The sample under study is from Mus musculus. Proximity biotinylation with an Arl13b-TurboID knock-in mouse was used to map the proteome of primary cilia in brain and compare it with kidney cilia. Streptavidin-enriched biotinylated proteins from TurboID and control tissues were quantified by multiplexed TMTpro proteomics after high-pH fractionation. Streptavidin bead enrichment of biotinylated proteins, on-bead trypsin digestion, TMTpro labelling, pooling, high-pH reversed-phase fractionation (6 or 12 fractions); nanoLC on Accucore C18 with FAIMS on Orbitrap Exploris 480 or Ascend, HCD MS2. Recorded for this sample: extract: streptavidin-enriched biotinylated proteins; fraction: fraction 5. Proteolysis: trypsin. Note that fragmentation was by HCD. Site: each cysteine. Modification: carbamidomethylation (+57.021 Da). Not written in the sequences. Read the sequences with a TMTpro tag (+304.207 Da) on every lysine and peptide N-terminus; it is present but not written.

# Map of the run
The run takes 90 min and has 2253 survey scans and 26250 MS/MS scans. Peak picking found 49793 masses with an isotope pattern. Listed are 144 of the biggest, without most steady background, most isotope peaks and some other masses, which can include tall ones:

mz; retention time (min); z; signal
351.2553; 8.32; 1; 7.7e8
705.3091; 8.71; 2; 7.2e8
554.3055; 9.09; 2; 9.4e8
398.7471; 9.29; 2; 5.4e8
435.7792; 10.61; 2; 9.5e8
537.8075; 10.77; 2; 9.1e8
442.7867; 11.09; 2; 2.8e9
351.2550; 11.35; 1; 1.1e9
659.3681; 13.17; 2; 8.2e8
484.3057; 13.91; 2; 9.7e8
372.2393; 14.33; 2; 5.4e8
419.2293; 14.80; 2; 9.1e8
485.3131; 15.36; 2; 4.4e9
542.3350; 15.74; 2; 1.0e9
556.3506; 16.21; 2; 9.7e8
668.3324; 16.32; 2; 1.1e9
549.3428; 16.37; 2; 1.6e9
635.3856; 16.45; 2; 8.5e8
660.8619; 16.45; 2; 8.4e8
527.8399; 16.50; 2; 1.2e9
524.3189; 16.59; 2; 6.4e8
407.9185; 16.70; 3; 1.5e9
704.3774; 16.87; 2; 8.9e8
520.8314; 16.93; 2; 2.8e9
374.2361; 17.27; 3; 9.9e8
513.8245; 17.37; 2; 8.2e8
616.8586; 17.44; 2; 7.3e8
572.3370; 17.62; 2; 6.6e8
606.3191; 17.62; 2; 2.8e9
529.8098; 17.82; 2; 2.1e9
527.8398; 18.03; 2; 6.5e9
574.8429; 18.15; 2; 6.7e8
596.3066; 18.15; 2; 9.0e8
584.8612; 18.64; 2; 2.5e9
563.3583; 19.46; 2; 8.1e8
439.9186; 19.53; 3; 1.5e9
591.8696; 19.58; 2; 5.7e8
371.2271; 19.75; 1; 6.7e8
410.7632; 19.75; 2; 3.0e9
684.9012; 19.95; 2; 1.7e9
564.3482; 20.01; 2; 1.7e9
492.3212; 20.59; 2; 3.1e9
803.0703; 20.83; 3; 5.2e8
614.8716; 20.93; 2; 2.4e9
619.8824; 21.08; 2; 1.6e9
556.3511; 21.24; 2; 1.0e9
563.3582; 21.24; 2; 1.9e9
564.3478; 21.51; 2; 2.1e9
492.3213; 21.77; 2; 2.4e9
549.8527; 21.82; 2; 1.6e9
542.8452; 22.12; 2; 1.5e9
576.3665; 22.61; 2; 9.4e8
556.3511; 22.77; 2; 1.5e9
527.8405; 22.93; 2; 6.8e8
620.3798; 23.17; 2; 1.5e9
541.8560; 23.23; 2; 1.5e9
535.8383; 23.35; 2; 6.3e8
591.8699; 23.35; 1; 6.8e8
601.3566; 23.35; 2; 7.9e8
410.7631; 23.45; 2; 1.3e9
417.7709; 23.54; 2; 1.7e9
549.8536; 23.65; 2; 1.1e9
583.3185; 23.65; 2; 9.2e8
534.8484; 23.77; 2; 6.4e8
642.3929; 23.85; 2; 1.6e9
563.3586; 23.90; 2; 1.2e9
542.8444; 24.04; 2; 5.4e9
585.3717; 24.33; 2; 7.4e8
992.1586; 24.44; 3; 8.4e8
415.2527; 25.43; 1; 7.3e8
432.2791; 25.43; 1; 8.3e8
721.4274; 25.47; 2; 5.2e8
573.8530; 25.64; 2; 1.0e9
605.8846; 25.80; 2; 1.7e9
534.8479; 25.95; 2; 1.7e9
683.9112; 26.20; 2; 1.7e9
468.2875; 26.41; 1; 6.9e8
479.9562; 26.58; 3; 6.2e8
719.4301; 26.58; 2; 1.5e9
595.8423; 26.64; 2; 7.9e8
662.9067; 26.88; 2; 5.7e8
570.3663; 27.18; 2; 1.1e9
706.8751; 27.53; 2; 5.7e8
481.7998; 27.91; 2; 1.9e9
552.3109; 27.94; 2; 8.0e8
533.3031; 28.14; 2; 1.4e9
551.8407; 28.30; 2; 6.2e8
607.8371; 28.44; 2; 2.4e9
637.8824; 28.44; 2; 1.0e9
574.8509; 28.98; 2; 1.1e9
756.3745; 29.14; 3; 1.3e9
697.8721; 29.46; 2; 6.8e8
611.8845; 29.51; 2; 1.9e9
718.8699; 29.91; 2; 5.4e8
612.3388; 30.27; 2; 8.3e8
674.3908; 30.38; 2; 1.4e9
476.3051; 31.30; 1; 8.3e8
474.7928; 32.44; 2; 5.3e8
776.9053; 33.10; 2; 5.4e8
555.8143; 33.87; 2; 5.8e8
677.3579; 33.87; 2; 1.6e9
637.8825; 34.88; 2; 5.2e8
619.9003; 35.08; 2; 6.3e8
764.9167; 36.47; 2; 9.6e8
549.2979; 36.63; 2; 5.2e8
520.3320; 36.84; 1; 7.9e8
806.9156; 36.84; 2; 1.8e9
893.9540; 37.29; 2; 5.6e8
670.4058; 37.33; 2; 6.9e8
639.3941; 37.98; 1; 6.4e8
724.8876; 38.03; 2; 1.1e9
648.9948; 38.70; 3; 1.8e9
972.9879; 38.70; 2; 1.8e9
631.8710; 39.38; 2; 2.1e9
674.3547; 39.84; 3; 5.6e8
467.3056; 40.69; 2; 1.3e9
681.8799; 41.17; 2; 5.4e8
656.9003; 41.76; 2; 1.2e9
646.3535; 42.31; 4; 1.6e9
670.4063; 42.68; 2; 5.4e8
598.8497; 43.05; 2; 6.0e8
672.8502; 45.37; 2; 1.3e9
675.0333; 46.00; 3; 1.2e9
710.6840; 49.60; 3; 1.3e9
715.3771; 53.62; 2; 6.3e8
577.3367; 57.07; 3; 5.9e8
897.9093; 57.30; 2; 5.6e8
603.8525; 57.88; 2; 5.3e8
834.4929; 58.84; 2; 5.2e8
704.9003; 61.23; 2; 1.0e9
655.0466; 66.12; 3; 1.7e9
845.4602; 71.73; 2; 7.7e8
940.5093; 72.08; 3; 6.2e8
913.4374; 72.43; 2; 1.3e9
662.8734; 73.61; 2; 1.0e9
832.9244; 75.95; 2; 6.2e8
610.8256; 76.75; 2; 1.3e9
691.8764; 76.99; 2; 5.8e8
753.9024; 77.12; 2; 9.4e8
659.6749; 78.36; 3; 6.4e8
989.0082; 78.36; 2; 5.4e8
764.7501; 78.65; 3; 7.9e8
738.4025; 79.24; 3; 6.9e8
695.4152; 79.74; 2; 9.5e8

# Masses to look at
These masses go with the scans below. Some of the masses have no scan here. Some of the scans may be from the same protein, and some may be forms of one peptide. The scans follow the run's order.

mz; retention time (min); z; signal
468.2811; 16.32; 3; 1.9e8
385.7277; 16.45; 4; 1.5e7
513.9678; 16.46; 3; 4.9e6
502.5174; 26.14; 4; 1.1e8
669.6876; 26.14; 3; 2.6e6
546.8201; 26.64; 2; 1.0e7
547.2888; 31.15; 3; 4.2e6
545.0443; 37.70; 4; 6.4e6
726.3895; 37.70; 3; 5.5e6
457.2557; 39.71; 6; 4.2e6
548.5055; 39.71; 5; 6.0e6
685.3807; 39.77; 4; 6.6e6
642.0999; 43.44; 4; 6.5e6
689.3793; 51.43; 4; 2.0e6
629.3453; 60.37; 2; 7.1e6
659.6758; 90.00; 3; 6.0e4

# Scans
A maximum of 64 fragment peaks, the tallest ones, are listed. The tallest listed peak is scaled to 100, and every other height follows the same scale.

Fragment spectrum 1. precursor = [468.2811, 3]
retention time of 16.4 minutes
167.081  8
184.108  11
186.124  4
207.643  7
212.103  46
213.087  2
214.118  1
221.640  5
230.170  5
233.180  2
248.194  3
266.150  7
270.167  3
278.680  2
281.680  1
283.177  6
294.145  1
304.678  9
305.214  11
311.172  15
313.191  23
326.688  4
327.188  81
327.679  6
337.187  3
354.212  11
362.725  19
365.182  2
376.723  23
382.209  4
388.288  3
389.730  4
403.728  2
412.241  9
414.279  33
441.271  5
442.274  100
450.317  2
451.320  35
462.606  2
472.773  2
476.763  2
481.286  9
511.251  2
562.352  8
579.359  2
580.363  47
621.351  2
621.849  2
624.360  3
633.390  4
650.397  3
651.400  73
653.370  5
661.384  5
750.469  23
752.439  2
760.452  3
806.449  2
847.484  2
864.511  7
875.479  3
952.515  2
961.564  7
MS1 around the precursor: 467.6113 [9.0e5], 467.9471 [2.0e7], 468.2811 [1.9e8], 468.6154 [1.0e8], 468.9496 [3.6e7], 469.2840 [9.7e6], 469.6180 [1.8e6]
Putative peptide: HPNVAEK [firm]
Source protein: Protease 1 (P15636, Achromobacter lyticus), a common contaminant
Fragment matches: 451.320 = y1 | 580.363 = y2 | 651.400 = y3 | 750.469 = y4 | 864.511 = y5 | 961.564 = y6 | 481.286 = y6++ | 442.274 = b1 | 221.640 = b1++ | 270.167 = b2++ | 653.370 = b3 | 327.188 = b3++ | 752.439 = b4 | 376.723 = b4++ | 412.241 = b5++ | 952.515 = b6 | 476.763 = b6++ | 562.352 = y2-H2O | 281.680 = y2-H2O++ | 633.390 = y3-H2O | 847.484 = y5-NH3 | 472.773 = y6-NH3++ | 806.449 = b5-NH3 | 403.728 = b5-NH3++ | 414.279 = a1 | 462.606 = parent-NH3+++ | 184.108 = internal PN-CO | 186.124 = internal NV-CO | 212.103 = internal PN | 214.118 = internal NV | 311.172 = internal PNV | 382.209 = internal PNVA | 511.251 = internal PNVAE | 305.214 = cleaved tag

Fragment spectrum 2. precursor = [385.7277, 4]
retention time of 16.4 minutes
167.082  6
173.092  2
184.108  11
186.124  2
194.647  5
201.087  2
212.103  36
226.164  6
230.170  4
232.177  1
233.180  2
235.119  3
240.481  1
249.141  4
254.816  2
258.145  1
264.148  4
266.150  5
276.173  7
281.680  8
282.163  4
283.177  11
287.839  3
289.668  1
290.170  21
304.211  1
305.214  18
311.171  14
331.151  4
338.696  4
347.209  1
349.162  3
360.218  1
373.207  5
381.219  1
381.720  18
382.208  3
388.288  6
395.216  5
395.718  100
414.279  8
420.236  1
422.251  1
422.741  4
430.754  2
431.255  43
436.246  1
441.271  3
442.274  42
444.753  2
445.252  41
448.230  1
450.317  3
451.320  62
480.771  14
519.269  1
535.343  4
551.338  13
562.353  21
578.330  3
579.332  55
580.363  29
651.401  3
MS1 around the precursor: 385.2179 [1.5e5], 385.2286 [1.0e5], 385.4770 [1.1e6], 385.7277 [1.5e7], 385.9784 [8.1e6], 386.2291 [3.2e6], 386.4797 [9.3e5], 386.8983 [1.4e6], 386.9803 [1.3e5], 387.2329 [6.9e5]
Compared with scan 1, the neutral mass is about 137.06 Da heavier. The peaks in common include that scan's b1, y1, y2 and y3. Shifted by that mass, divided by the ion's charge: scan 1's b1++ to 290.170 (b2++ here), b2++ to 338.696 (b3++ here), b3++ to 395.718 (b4++ here), b4++ to 445.252 (b5++ here), b5++ to 480.771 (b6++ here).
Putative peptide: HHPNVAEK [firm]
Source protein: Protease 1 (P15636, Achromobacter lyticus), a common contaminant
Fragment matches: 451.320 = y1 | 226.164 = y1++ | 580.363 = y2 | 651.401 = y3 | 442.274 = b1 | 579.332 = b2 | 290.170 = b2++ | 338.696 = b3++ | 395.718 = b4++ | 264.148 = b4+++ | 445.252 = b5++ | 480.771 = b6++ | 562.353 = y2-H2O | 281.680 = y2-H2O++ | 436.246 = b5-H2O++ | 414.279 = a1 | 551.338 = a2 | 173.092 = internal AE-CO | 184.108 = internal PN-CO | 201.087 = internal AE | 212.103 = internal PN | 235.119 = internal HP | 311.171 = internal PNV | 349.162 = internal HPN | 382.208 = internal PNVA | 448.230 = internal HPNV | 305.214 = cleaved tag

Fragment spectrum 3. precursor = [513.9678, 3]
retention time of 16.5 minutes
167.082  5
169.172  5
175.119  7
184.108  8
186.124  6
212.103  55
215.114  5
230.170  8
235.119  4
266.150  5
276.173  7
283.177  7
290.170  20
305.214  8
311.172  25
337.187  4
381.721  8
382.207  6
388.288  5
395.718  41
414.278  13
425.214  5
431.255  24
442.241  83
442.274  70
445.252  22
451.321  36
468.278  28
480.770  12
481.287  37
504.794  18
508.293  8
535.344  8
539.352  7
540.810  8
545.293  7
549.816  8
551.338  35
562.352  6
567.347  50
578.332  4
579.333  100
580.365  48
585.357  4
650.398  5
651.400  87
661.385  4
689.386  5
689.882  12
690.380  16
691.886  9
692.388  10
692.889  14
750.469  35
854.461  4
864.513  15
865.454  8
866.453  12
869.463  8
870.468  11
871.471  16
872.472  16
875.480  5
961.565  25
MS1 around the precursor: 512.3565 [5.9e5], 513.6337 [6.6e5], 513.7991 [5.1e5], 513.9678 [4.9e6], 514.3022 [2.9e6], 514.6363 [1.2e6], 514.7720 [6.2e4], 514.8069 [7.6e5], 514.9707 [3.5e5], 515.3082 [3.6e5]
The same neutral mass as scan 2, in a different charge state and at about the same time. Shared peaks include that scan's b2, b2++, b4++, b5++, b6++, y1, y2 and y3.
Putative peptide: HHPNVAEK [firm]
Source protein: Protease 1 (P15636, Achromobacter lyticus), a common contaminant
Fragment matches: 451.321 = y1 | 580.365 = y2 | 651.400 = y3 | 750.469 = y4 | 864.513 = y5 | 961.565 = y6 | 481.287 = y6++ | 549.816 = y7++ | 442.274 = b1 | 579.333 = b2 | 290.170 = b2++ | 395.718 = b4++ | 445.252 = b5++ | 480.770 = b6++ | 545.293 = b7++ | 562.352 = y2-H2O | 540.810 = y7-H2O++ | 872.472 = b5-NH3 | 414.278 = a1 | 551.338 = a2 | 508.293 = parent-NH3+++ | 184.108 = internal PN-CO | 212.103 = internal PN | 235.119 = internal HP | 311.172 = internal PNV | 382.207 = internal PNVA | 305.214 = cleaved tag

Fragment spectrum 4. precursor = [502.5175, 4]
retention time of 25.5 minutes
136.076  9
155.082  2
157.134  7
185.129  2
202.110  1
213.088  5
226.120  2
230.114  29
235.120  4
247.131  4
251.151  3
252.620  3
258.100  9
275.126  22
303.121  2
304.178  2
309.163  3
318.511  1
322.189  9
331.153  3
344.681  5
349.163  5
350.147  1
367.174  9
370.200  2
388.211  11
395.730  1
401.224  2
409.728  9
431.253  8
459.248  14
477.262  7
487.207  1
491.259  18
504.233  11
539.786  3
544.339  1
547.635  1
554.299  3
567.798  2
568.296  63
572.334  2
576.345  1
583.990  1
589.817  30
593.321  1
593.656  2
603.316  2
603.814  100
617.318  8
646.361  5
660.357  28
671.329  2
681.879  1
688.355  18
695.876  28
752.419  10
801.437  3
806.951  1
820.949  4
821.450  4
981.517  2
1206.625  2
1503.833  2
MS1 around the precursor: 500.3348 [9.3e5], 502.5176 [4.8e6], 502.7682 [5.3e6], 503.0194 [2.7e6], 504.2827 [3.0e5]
Putative peptide: RDQNYPGAIAIHHPN [firm]
Source protein: Protease 1 (P15636, Achromobacter lyticus), a common contaminant
Fragment matches: 230.114 = y2 | 367.174 = y3 | 504.233 = y4 | 252.620 = y4++ | 617.318 = y5 | 309.163 = y5++ | 688.355 = y6 | 344.681 = y6++ | 801.437 = y7 | 401.224 = y7++ | 576.345 = b2 | 409.728 = b4++ | 981.517 = b5 | 491.259 = b5++ | 539.786 = b6++ | 568.296 = b7++ | 1206.625 = b8 | 603.814 = b8++ | 660.357 = b9++ | 695.876 = b10++ | 1503.833 = b11 | 752.419 = b11++ | 820.949 = b12++ | 547.635 = b12+++ | 593.321 = b13+++ | 213.088 = y2-NH3 | 349.163 = y3-H2O | 350.147 = y3-NH3 | 487.207 = y4-NH3 | 671.329 = y6-NH3 | 155.082 = internal PG | 157.134 = internal AI-CO | 185.129 = internal AI | 226.120 = internal PGA | 235.120 = internal HP | 247.131 = internal HH-CO | 251.151 = internal IH | 275.126 = internal HH | 322.189 = internal AIH | 388.211 = internal IHH | 459.248 = internal AIHH | 136.076 = immonium Y | 593.656 = b13+++ isotope | 821.450 = b12++ isotope

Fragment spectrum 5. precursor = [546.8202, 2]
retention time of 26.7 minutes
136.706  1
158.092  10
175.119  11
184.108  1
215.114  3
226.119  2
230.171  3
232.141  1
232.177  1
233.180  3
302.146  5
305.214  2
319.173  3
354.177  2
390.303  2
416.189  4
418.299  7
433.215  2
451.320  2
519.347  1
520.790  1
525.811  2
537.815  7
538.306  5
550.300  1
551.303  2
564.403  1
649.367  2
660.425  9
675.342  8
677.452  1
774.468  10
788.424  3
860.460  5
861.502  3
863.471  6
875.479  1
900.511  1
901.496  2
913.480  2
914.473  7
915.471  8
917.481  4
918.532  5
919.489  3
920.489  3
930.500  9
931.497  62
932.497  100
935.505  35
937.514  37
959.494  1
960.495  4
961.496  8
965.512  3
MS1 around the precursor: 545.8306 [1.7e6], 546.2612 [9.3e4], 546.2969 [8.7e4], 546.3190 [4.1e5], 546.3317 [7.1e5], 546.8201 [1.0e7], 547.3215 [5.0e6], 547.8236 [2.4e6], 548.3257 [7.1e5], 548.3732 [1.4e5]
Putative peptide: LELNSGR [good]
Source protein: ATP-binding cassette sub-family F member 2 (Abcf2, Q99LE6)
Fragment matches: 175.119 = y1 | 232.141 = y2 | 319.173 = y3 | 433.215 = y4 | 675.342 = y6 | 418.299 = b1 | 660.425 = b3 | 774.468 = b4 | 861.502 = b5 | 158.092 = y1-NH3 | 215.114 = y2-NH3 | 302.146 = y3-NH3 | 416.189 = y4-NH3 | 900.511 = b6-H2O | 901.496 = b6-NH3 | 390.303 = a1 | 519.347 = a2 | 537.815 = parent-H2O++ | 538.306 = parent-NH3++ | 305.214 = cleaved tag

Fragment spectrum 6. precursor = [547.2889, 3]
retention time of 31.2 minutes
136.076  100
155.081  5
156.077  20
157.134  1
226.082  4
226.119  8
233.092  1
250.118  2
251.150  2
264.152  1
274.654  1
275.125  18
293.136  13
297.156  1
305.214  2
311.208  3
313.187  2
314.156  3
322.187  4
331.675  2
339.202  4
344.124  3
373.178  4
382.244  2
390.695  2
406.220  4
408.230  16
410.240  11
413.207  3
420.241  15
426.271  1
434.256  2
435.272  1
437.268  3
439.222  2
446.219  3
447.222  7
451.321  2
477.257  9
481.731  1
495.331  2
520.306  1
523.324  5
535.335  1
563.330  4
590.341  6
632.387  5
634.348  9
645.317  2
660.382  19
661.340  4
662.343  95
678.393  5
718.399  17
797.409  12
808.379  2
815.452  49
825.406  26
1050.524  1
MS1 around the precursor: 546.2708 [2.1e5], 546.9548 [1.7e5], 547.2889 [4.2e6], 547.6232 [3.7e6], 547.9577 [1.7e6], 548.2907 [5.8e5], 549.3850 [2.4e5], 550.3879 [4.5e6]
Putative peptide: DQNYPGAIAIHH [firm]
Source protein: Protease 1 (P15636, Achromobacter lyticus), a common contaminant
Fragment matches: 156.077 = y1 | 293.136 = y2 | 406.220 = y3 | 477.257 = y4 | 590.341 = y5 | 718.399 = y7 | 815.452 = y8 | 408.230 = y8++ | 420.241 = b1 | 662.343 = b3 | 825.406 = b4 | 1050.524 = b7 | 275.125 = y2-H2O | 645.317 = b3-NH3 | 808.379 = b4-NH3 | 520.306 = a2 | 634.348 = a3 | 797.409 = a4 | 155.081 = internal PG | 226.119 = internal PGA | 251.150 = internal IH | 313.187 = internal GAIA | 322.187 = internal AIH | 339.202 = internal PGAI | 410.240 = internal PGAIA | 435.272 = internal IAIH | 523.324 = internal PGAIAI | 136.076 = immonium Y | 305.214 = cleaved tag

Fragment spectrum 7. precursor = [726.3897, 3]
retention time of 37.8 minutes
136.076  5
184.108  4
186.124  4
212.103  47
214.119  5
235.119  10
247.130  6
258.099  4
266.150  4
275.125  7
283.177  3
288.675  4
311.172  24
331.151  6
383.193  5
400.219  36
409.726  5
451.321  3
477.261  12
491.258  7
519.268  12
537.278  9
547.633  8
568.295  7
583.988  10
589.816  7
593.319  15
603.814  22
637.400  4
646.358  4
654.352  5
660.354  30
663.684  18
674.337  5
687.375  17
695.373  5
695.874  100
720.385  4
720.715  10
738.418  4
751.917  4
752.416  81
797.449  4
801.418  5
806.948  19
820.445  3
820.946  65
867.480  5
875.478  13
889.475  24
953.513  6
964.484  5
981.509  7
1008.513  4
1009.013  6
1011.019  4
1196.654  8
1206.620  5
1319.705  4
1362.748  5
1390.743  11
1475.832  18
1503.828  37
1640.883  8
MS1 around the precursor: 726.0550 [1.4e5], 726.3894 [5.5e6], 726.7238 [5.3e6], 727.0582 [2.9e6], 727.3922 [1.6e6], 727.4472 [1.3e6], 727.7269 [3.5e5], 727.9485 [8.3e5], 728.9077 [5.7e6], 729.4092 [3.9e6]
Against scan 4, the neutral mass is about 170.11 Da heavier. Recurring here: scan 4's b7++, b8, b8++, b9++, b10++, b11, b11++ and b12++. Moved by the same mass: that scan's y2 to 400.219 (y4 here), y3 to 537.278 (y5 here), y4 to 674.337 (y6 here).
Putative peptide: RDQNYPGAIAIHHPNVA [firm]
Source protein: Protease 1 (P15636, Achromobacter lyticus), a common contaminant
Fragment matches: 400.219 = y4 | 537.278 = y5 | 674.337 = y6 | 1196.654 = y12 | 801.418 = y15++ | 288.675 = b2++ | 409.726 = b4++ | 981.509 = b5 | 491.258 = b5++ | 568.295 = b7++ | 1206.620 = b8 | 603.814 = b8++ | 1319.705 = b9 | 660.354 = b9++ | 1390.743 = b10 | 695.874 = b10++ | 1503.828 = b11 | 752.416 = b11++ | 1640.883 = b12 | 820.946 = b12++ | 889.475 = b13++ | 383.193 = y4-NH3 | 687.375 = b3-NH3 | 964.484 = b5-NH3 | 953.513 = a5 | 1362.748 = a10 | 1475.832 = a11 | 720.385 = parent-H2O+++ | 720.715 = parent-NH3+++ | 184.108 = internal PN-CO | 186.124 = internal NV-CO | 212.103 = internal PN | 214.119 = internal NV | 235.119 = internal HP | 247.130 = internal HH-CO | 275.125 = internal HH | 311.172 = internal PNV | 136.076 = immonium Y

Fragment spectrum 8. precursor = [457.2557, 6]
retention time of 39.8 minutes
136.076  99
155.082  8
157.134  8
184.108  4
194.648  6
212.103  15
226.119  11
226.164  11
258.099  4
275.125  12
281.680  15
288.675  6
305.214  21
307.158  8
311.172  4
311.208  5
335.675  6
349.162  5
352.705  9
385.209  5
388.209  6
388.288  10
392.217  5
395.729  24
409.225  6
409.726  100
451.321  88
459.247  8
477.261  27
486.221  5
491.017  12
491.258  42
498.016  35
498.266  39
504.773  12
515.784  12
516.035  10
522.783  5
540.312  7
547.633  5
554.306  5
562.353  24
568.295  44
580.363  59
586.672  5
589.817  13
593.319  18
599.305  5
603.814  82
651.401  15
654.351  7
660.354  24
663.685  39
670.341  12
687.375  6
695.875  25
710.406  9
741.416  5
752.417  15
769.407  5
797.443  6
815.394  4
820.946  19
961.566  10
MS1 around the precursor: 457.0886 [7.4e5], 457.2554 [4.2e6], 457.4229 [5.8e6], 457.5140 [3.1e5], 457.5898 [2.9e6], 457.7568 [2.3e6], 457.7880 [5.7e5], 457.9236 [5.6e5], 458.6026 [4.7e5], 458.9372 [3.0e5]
Relative to scan 7, the neutral mass is about 561.34 Da heavier. Shared peaks include scan 7's b4++, b5++, b7++, b8++, b9++, b10++, b11++ and b12++. Moved by the same mass: scan 7's y4 to 961.566 (y6 here).
Putative peptide: RDQNYPGAIAIHHPNVAEK [firm]
Source protein: Protease 1 (P15636, Achromobacter lyticus), a common contaminant
Fragment matches: 451.321 = y1 | 226.164 = y1++ | 580.363 = y2 | 651.401 = y3 | 961.566 = y6 | 710.406 = y10++ | 586.672 = y14+++ | 288.675 = b2++ | 352.705 = b3++ | 409.726 = b4++ | 491.258 = b5++ | 568.295 = b7++ | 603.814 = b8++ | 660.354 = b9++ | 695.875 = b10++ | 752.417 = b11++ | 820.946 = b12++ | 547.633 = b12+++ | 593.319 = b13+++ | 663.685 = b15+++ | 562.353 = y2-H2O | 281.680 = y2-H2O++ | 687.375 = b3-NH3 | 155.082 = internal PG | 184.108 = internal PN-CO | 212.103 = internal PN | 226.119 = internal PGA | 275.125 = internal HH | 311.172 = internal PNV | 349.162 = internal HPN | 388.209 = internal IHH | 459.247 = internal AIHH | 486.221 = internal HHPN | 136.076 = immonium Y | 305.214 = cleaved tag

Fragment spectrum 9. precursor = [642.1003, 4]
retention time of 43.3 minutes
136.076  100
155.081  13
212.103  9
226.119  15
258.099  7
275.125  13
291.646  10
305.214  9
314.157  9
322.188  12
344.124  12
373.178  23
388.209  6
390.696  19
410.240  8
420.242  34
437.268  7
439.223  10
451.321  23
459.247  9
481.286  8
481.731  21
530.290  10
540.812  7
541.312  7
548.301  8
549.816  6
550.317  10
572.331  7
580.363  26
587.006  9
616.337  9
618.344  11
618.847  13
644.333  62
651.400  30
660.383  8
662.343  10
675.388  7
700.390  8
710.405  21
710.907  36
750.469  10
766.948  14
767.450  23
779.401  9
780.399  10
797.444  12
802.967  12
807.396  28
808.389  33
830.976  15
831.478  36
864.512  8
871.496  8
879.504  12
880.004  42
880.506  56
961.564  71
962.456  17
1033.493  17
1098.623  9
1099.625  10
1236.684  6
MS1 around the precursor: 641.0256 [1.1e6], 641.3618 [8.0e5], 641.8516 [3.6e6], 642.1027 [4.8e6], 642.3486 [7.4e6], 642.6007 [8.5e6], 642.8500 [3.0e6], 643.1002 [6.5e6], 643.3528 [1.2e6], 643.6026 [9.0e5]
Compared with scan 8, the neutral mass is about 173.12 Da lighter. Shared peaks include that scan's y1, y2, y3, y6 and y10++.
Putative peptide: DQN[-17.0265]YPGAIAIHHPNVAEK [tentative]
Source protein: Protease 1 (P15636, Achromobacter lyticus), a common contaminant, if the peptide is right
Fragment matches: 451.321 = y1 | 580.363 = y2 | 651.400 = y3 | 750.469 = y4 | 864.512 = y5 | 961.564 = y6 | 481.286 = y6++ | 1098.623 = y7 | 549.816 = y7++ | 618.344 = y8++ | 710.405 = y10++ | 766.948 = y11++ | 830.976 = y13++ | 879.504 = y14++ | 420.242 = b1 | 548.301 = b2 | 962.456 = b6 | 1033.493 = b7 | 540.812 = y7-H2O++ | 530.290 = b2-H2O | 155.081 = internal PG | 212.103 = internal PN | 226.119 = internal PGA | 275.125 = internal HH | 322.188 = internal AIH | 388.209 = internal IHH | 410.240 = internal PGAIA | 459.247 = internal AIHH | 136.076 = immonium Y | 305.214 = cleaved tag | 541.312 = y7-H2O++ isotope | 618.847 = y8++ isotope | 710.907 = y10++ isotope | 767.450 = y11++ isotope | 1099.625 = y7 isotope

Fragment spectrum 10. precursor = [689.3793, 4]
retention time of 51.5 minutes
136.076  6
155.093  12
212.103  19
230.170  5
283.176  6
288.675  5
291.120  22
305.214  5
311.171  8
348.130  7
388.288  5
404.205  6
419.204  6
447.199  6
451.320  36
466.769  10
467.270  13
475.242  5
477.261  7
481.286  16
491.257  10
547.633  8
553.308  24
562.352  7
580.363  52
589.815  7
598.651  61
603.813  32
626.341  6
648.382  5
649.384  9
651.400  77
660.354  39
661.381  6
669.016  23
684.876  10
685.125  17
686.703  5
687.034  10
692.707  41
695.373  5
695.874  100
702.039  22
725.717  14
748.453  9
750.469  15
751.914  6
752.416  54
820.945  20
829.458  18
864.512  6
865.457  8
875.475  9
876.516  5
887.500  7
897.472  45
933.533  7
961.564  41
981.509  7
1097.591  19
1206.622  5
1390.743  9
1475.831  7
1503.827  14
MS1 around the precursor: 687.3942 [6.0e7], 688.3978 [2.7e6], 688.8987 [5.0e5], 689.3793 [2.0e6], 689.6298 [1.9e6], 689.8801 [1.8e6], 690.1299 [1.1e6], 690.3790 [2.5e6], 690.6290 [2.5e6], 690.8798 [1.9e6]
Relative to scan 8, the neutral mass is about 16.00 Da heavier. Recurring here: scan 8's b10++, b11++, b12++, b12+++, y1, y2, y3 and y6. Shifted by that mass, divided by the ion's charge: scan 8's b13+++ to 598.651, b15+++ to 669.016.
Putative peptide: RDQNYPGAIAIHH[+15.9949]PNVAEK [good]
Source protein: Protease 1 (P15636, Achromobacter lyticus), a common contaminant
Fragment matches: 451.320 = y1 | 580.363 = y2 | 651.400 = y3 | 750.469 = y4 | 864.512 = y5 | 961.564 = y6 | 481.286 = y6++ | 626.341 = y8++ | 887.500 = y14++ | 288.675 = b2++ | 981.509 = b5 | 491.257 = b5++ | 1206.622 = b8 | 603.813 = b8++ | 660.354 = b9++ | 1390.743 = b10 | 695.874 = b10++ | 1503.827 = b11 | 752.416 = b11++ | 820.945 = b12++ | 547.633 = b12+++ | 897.472 = b13++ | 598.651 = b13+++ | 669.016 = b15+++ | 702.039 = b16+++ | 725.717 = b17+++ | 562.352 = y2-H2O | 1097.591 = y7-NH3 | 1475.831 = a11 | 684.876 = parent-H2O++++ | 685.125 = parent-NH3++++ | 212.103 = internal PN | 291.120 = internal HH[+15.9949] | 311.171 = internal PNV | 404.205 = internal IHH[+15.9949] | 475.242 = internal AIHH[+15.9949] | 136.076 = immonium Y | 305.214 = cleaved tag

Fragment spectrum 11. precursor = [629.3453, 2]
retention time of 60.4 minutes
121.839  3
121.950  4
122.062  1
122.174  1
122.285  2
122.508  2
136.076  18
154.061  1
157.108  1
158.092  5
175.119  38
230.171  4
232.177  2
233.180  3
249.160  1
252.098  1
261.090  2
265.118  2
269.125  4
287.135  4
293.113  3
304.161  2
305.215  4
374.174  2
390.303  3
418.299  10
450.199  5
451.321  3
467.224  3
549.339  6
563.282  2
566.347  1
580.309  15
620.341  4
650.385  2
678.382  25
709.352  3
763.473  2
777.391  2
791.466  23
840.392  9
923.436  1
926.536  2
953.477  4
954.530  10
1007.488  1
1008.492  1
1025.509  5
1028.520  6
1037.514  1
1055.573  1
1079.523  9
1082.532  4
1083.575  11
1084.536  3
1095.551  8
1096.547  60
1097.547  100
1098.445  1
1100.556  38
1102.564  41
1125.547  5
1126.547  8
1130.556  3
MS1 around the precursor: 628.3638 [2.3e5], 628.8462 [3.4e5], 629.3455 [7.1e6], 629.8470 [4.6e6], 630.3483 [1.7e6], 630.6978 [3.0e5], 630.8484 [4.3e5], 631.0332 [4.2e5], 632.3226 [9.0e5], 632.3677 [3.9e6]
Putative peptide: LMELYER [firm]
Source protein: ATP-binding cassette sub-family F member 2 (Abcf2, Q99LE6)
Fragment matches: 175.119 = y1 | 304.161 = y2 | 467.224 = y3 | 580.309 = y4 | 709.352 = y5 | 840.392 = y6 | 418.299 = b1 | 549.339 = b2 | 678.382 = b3 | 791.466 = b4 | 954.530 = b5 | 1083.575 = b6 | 157.108 = y1-H2O | 158.092 = y1-NH3 | 287.135 = y2-NH3 | 450.199 = y3-NH3 | 563.282 = y4-NH3 | 390.303 = a1 | 650.385 = a3 | 763.473 = a4 | 926.536 = a5 | 1055.573 = a6 | 620.341 = parent-H2O++ | 374.174 = internal MEL | 136.076 = immonium Y | 305.215 = cleaved tag

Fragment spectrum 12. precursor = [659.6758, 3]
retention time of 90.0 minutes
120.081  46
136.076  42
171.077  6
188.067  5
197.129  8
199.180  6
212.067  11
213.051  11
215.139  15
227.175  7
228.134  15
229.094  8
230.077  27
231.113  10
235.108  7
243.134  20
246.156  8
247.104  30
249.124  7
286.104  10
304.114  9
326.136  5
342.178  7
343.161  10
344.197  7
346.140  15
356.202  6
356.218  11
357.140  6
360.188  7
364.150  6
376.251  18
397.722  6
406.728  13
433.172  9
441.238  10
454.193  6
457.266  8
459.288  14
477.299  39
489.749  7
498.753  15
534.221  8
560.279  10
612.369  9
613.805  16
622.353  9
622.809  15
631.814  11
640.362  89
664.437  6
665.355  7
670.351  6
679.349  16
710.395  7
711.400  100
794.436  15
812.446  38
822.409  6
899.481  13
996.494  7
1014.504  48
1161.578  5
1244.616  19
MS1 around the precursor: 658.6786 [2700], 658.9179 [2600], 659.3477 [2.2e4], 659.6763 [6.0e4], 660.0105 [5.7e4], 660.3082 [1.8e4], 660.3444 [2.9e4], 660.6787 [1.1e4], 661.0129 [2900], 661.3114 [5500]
Putative peptide: ATYATSDFTLLELNN [firm]
Source protein: Protease 1 (P15636, Achromobacter lyticus), a common contaminant
Fragment matches: 247.104 = y2 | 360.188 = y3 | 376.251 = b1 | 477.299 = b2 | 640.362 = b3 | 711.400 = b4 | 812.446 = b5 | 899.481 = b6 | 1014.504 = b7 | 1161.578 = b8 | 229.094 = y2-H2O | 230.077 = y2-NH3 | 342.178 = y3-H2O | 343.161 = y3-NH3 | 459.288 = b2-H2O | 622.353 = b3-H2O | 794.436 = b5-H2O | 996.494 = b7-H2O | 1244.616 = b9-H2O | 612.369 = a3 | 197.129 = internal TL-H2O | 199.180 = internal LL-CO | 215.139 = internal TL | 227.175 = internal LL | 228.134 = internal LN | 231.113 = internal FT-H2O | 235.108 = internal YA | 243.134 = internal LE | 249.124 = internal FT | 286.104 = internal TSD-H2O | 304.114 = internal TSD | 346.140 = internal DFT-H2O | 356.218 = internal LLE | 364.150 = internal DFT | 457.266 = internal TLLE | 120.081 = immonium F | 136.076 = immonium Y

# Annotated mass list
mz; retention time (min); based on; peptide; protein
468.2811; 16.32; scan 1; HPNVAEK; Protease 1 (P15636) of Achromobacter lyticus, a contaminant
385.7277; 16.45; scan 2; HHPNVAEK; Protease 1 (P15636) of Achromobacter lyticus, a contaminant
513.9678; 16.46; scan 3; HHPNVAEK; Protease 1 (P15636) of Achromobacter lyticus, a contaminant
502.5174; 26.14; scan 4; RDQNYPGAIAIHHPN; Protease 1 (P15636) of Achromobacter lyticus, a contaminant
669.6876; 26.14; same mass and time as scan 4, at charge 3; RDQNYPGAIAIHHPN; Protease 1 (P15636) of Achromobacter lyticus, a contaminant
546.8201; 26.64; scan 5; LELNSGR; Abcf2
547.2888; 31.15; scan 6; DQNYPGAIAIHH; Protease 1 (P15636) of Achromobacter lyticus, a contaminant
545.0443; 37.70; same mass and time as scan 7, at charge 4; RDQNYPGAIAIHHPNVA; Protease 1 (P15636) of Achromobacter lyticus, a contaminant
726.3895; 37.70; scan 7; RDQNYPGAIAIHHPNVA; Protease 1 (P15636) of Achromobacter lyticus, a contaminant
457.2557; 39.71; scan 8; RDQNYPGAIAIHHPNVAEK; Protease 1 (P15636) of Achromobacter lyticus, a contaminant
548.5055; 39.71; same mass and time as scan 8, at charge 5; RDQNYPGAIAIHHPNVAEK; Protease 1 (P15636) of Achromobacter lyticus, a contaminant
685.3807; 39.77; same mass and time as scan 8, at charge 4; RDQNYPGAIAIHHPNVAEK; Protease 1 (P15636) of Achromobacter lyticus, a contaminant
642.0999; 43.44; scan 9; DQN[-17.0265]YPGAIAIHHPNVAEK (uncertain); Protease 1 (P15636) of Achromobacter lyticus, a contaminant, if the peptide is right
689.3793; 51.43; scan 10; RDQNYPGAIAIHH[+15.9949]PNVAEK; Protease 1 (P15636) of Achromobacter lyticus, a contaminant
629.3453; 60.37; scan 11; LMELYER; Abcf2
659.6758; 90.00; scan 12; ATYATSDFTLLELNN; Protease 1 (P15636) of Achromobacter lyticus, a contaminant

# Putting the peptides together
- Scans 1, 2, 3, 4, 6, 7, 8, 10 and 12: 7 peptides of Protease 1 (P15636, Achromobacter lyticus), a common contaminant. These scans cover residues 312-326 and 342-360 of its 653 residues. Scan 9 may belong here too.
- Scans 5 and 11: 2 peptides of ATP-binding cassette sub-family F member 2 (Abcf2, Q99LE6). These scans cover residues 111-117 and 194-200 of its 628 residues.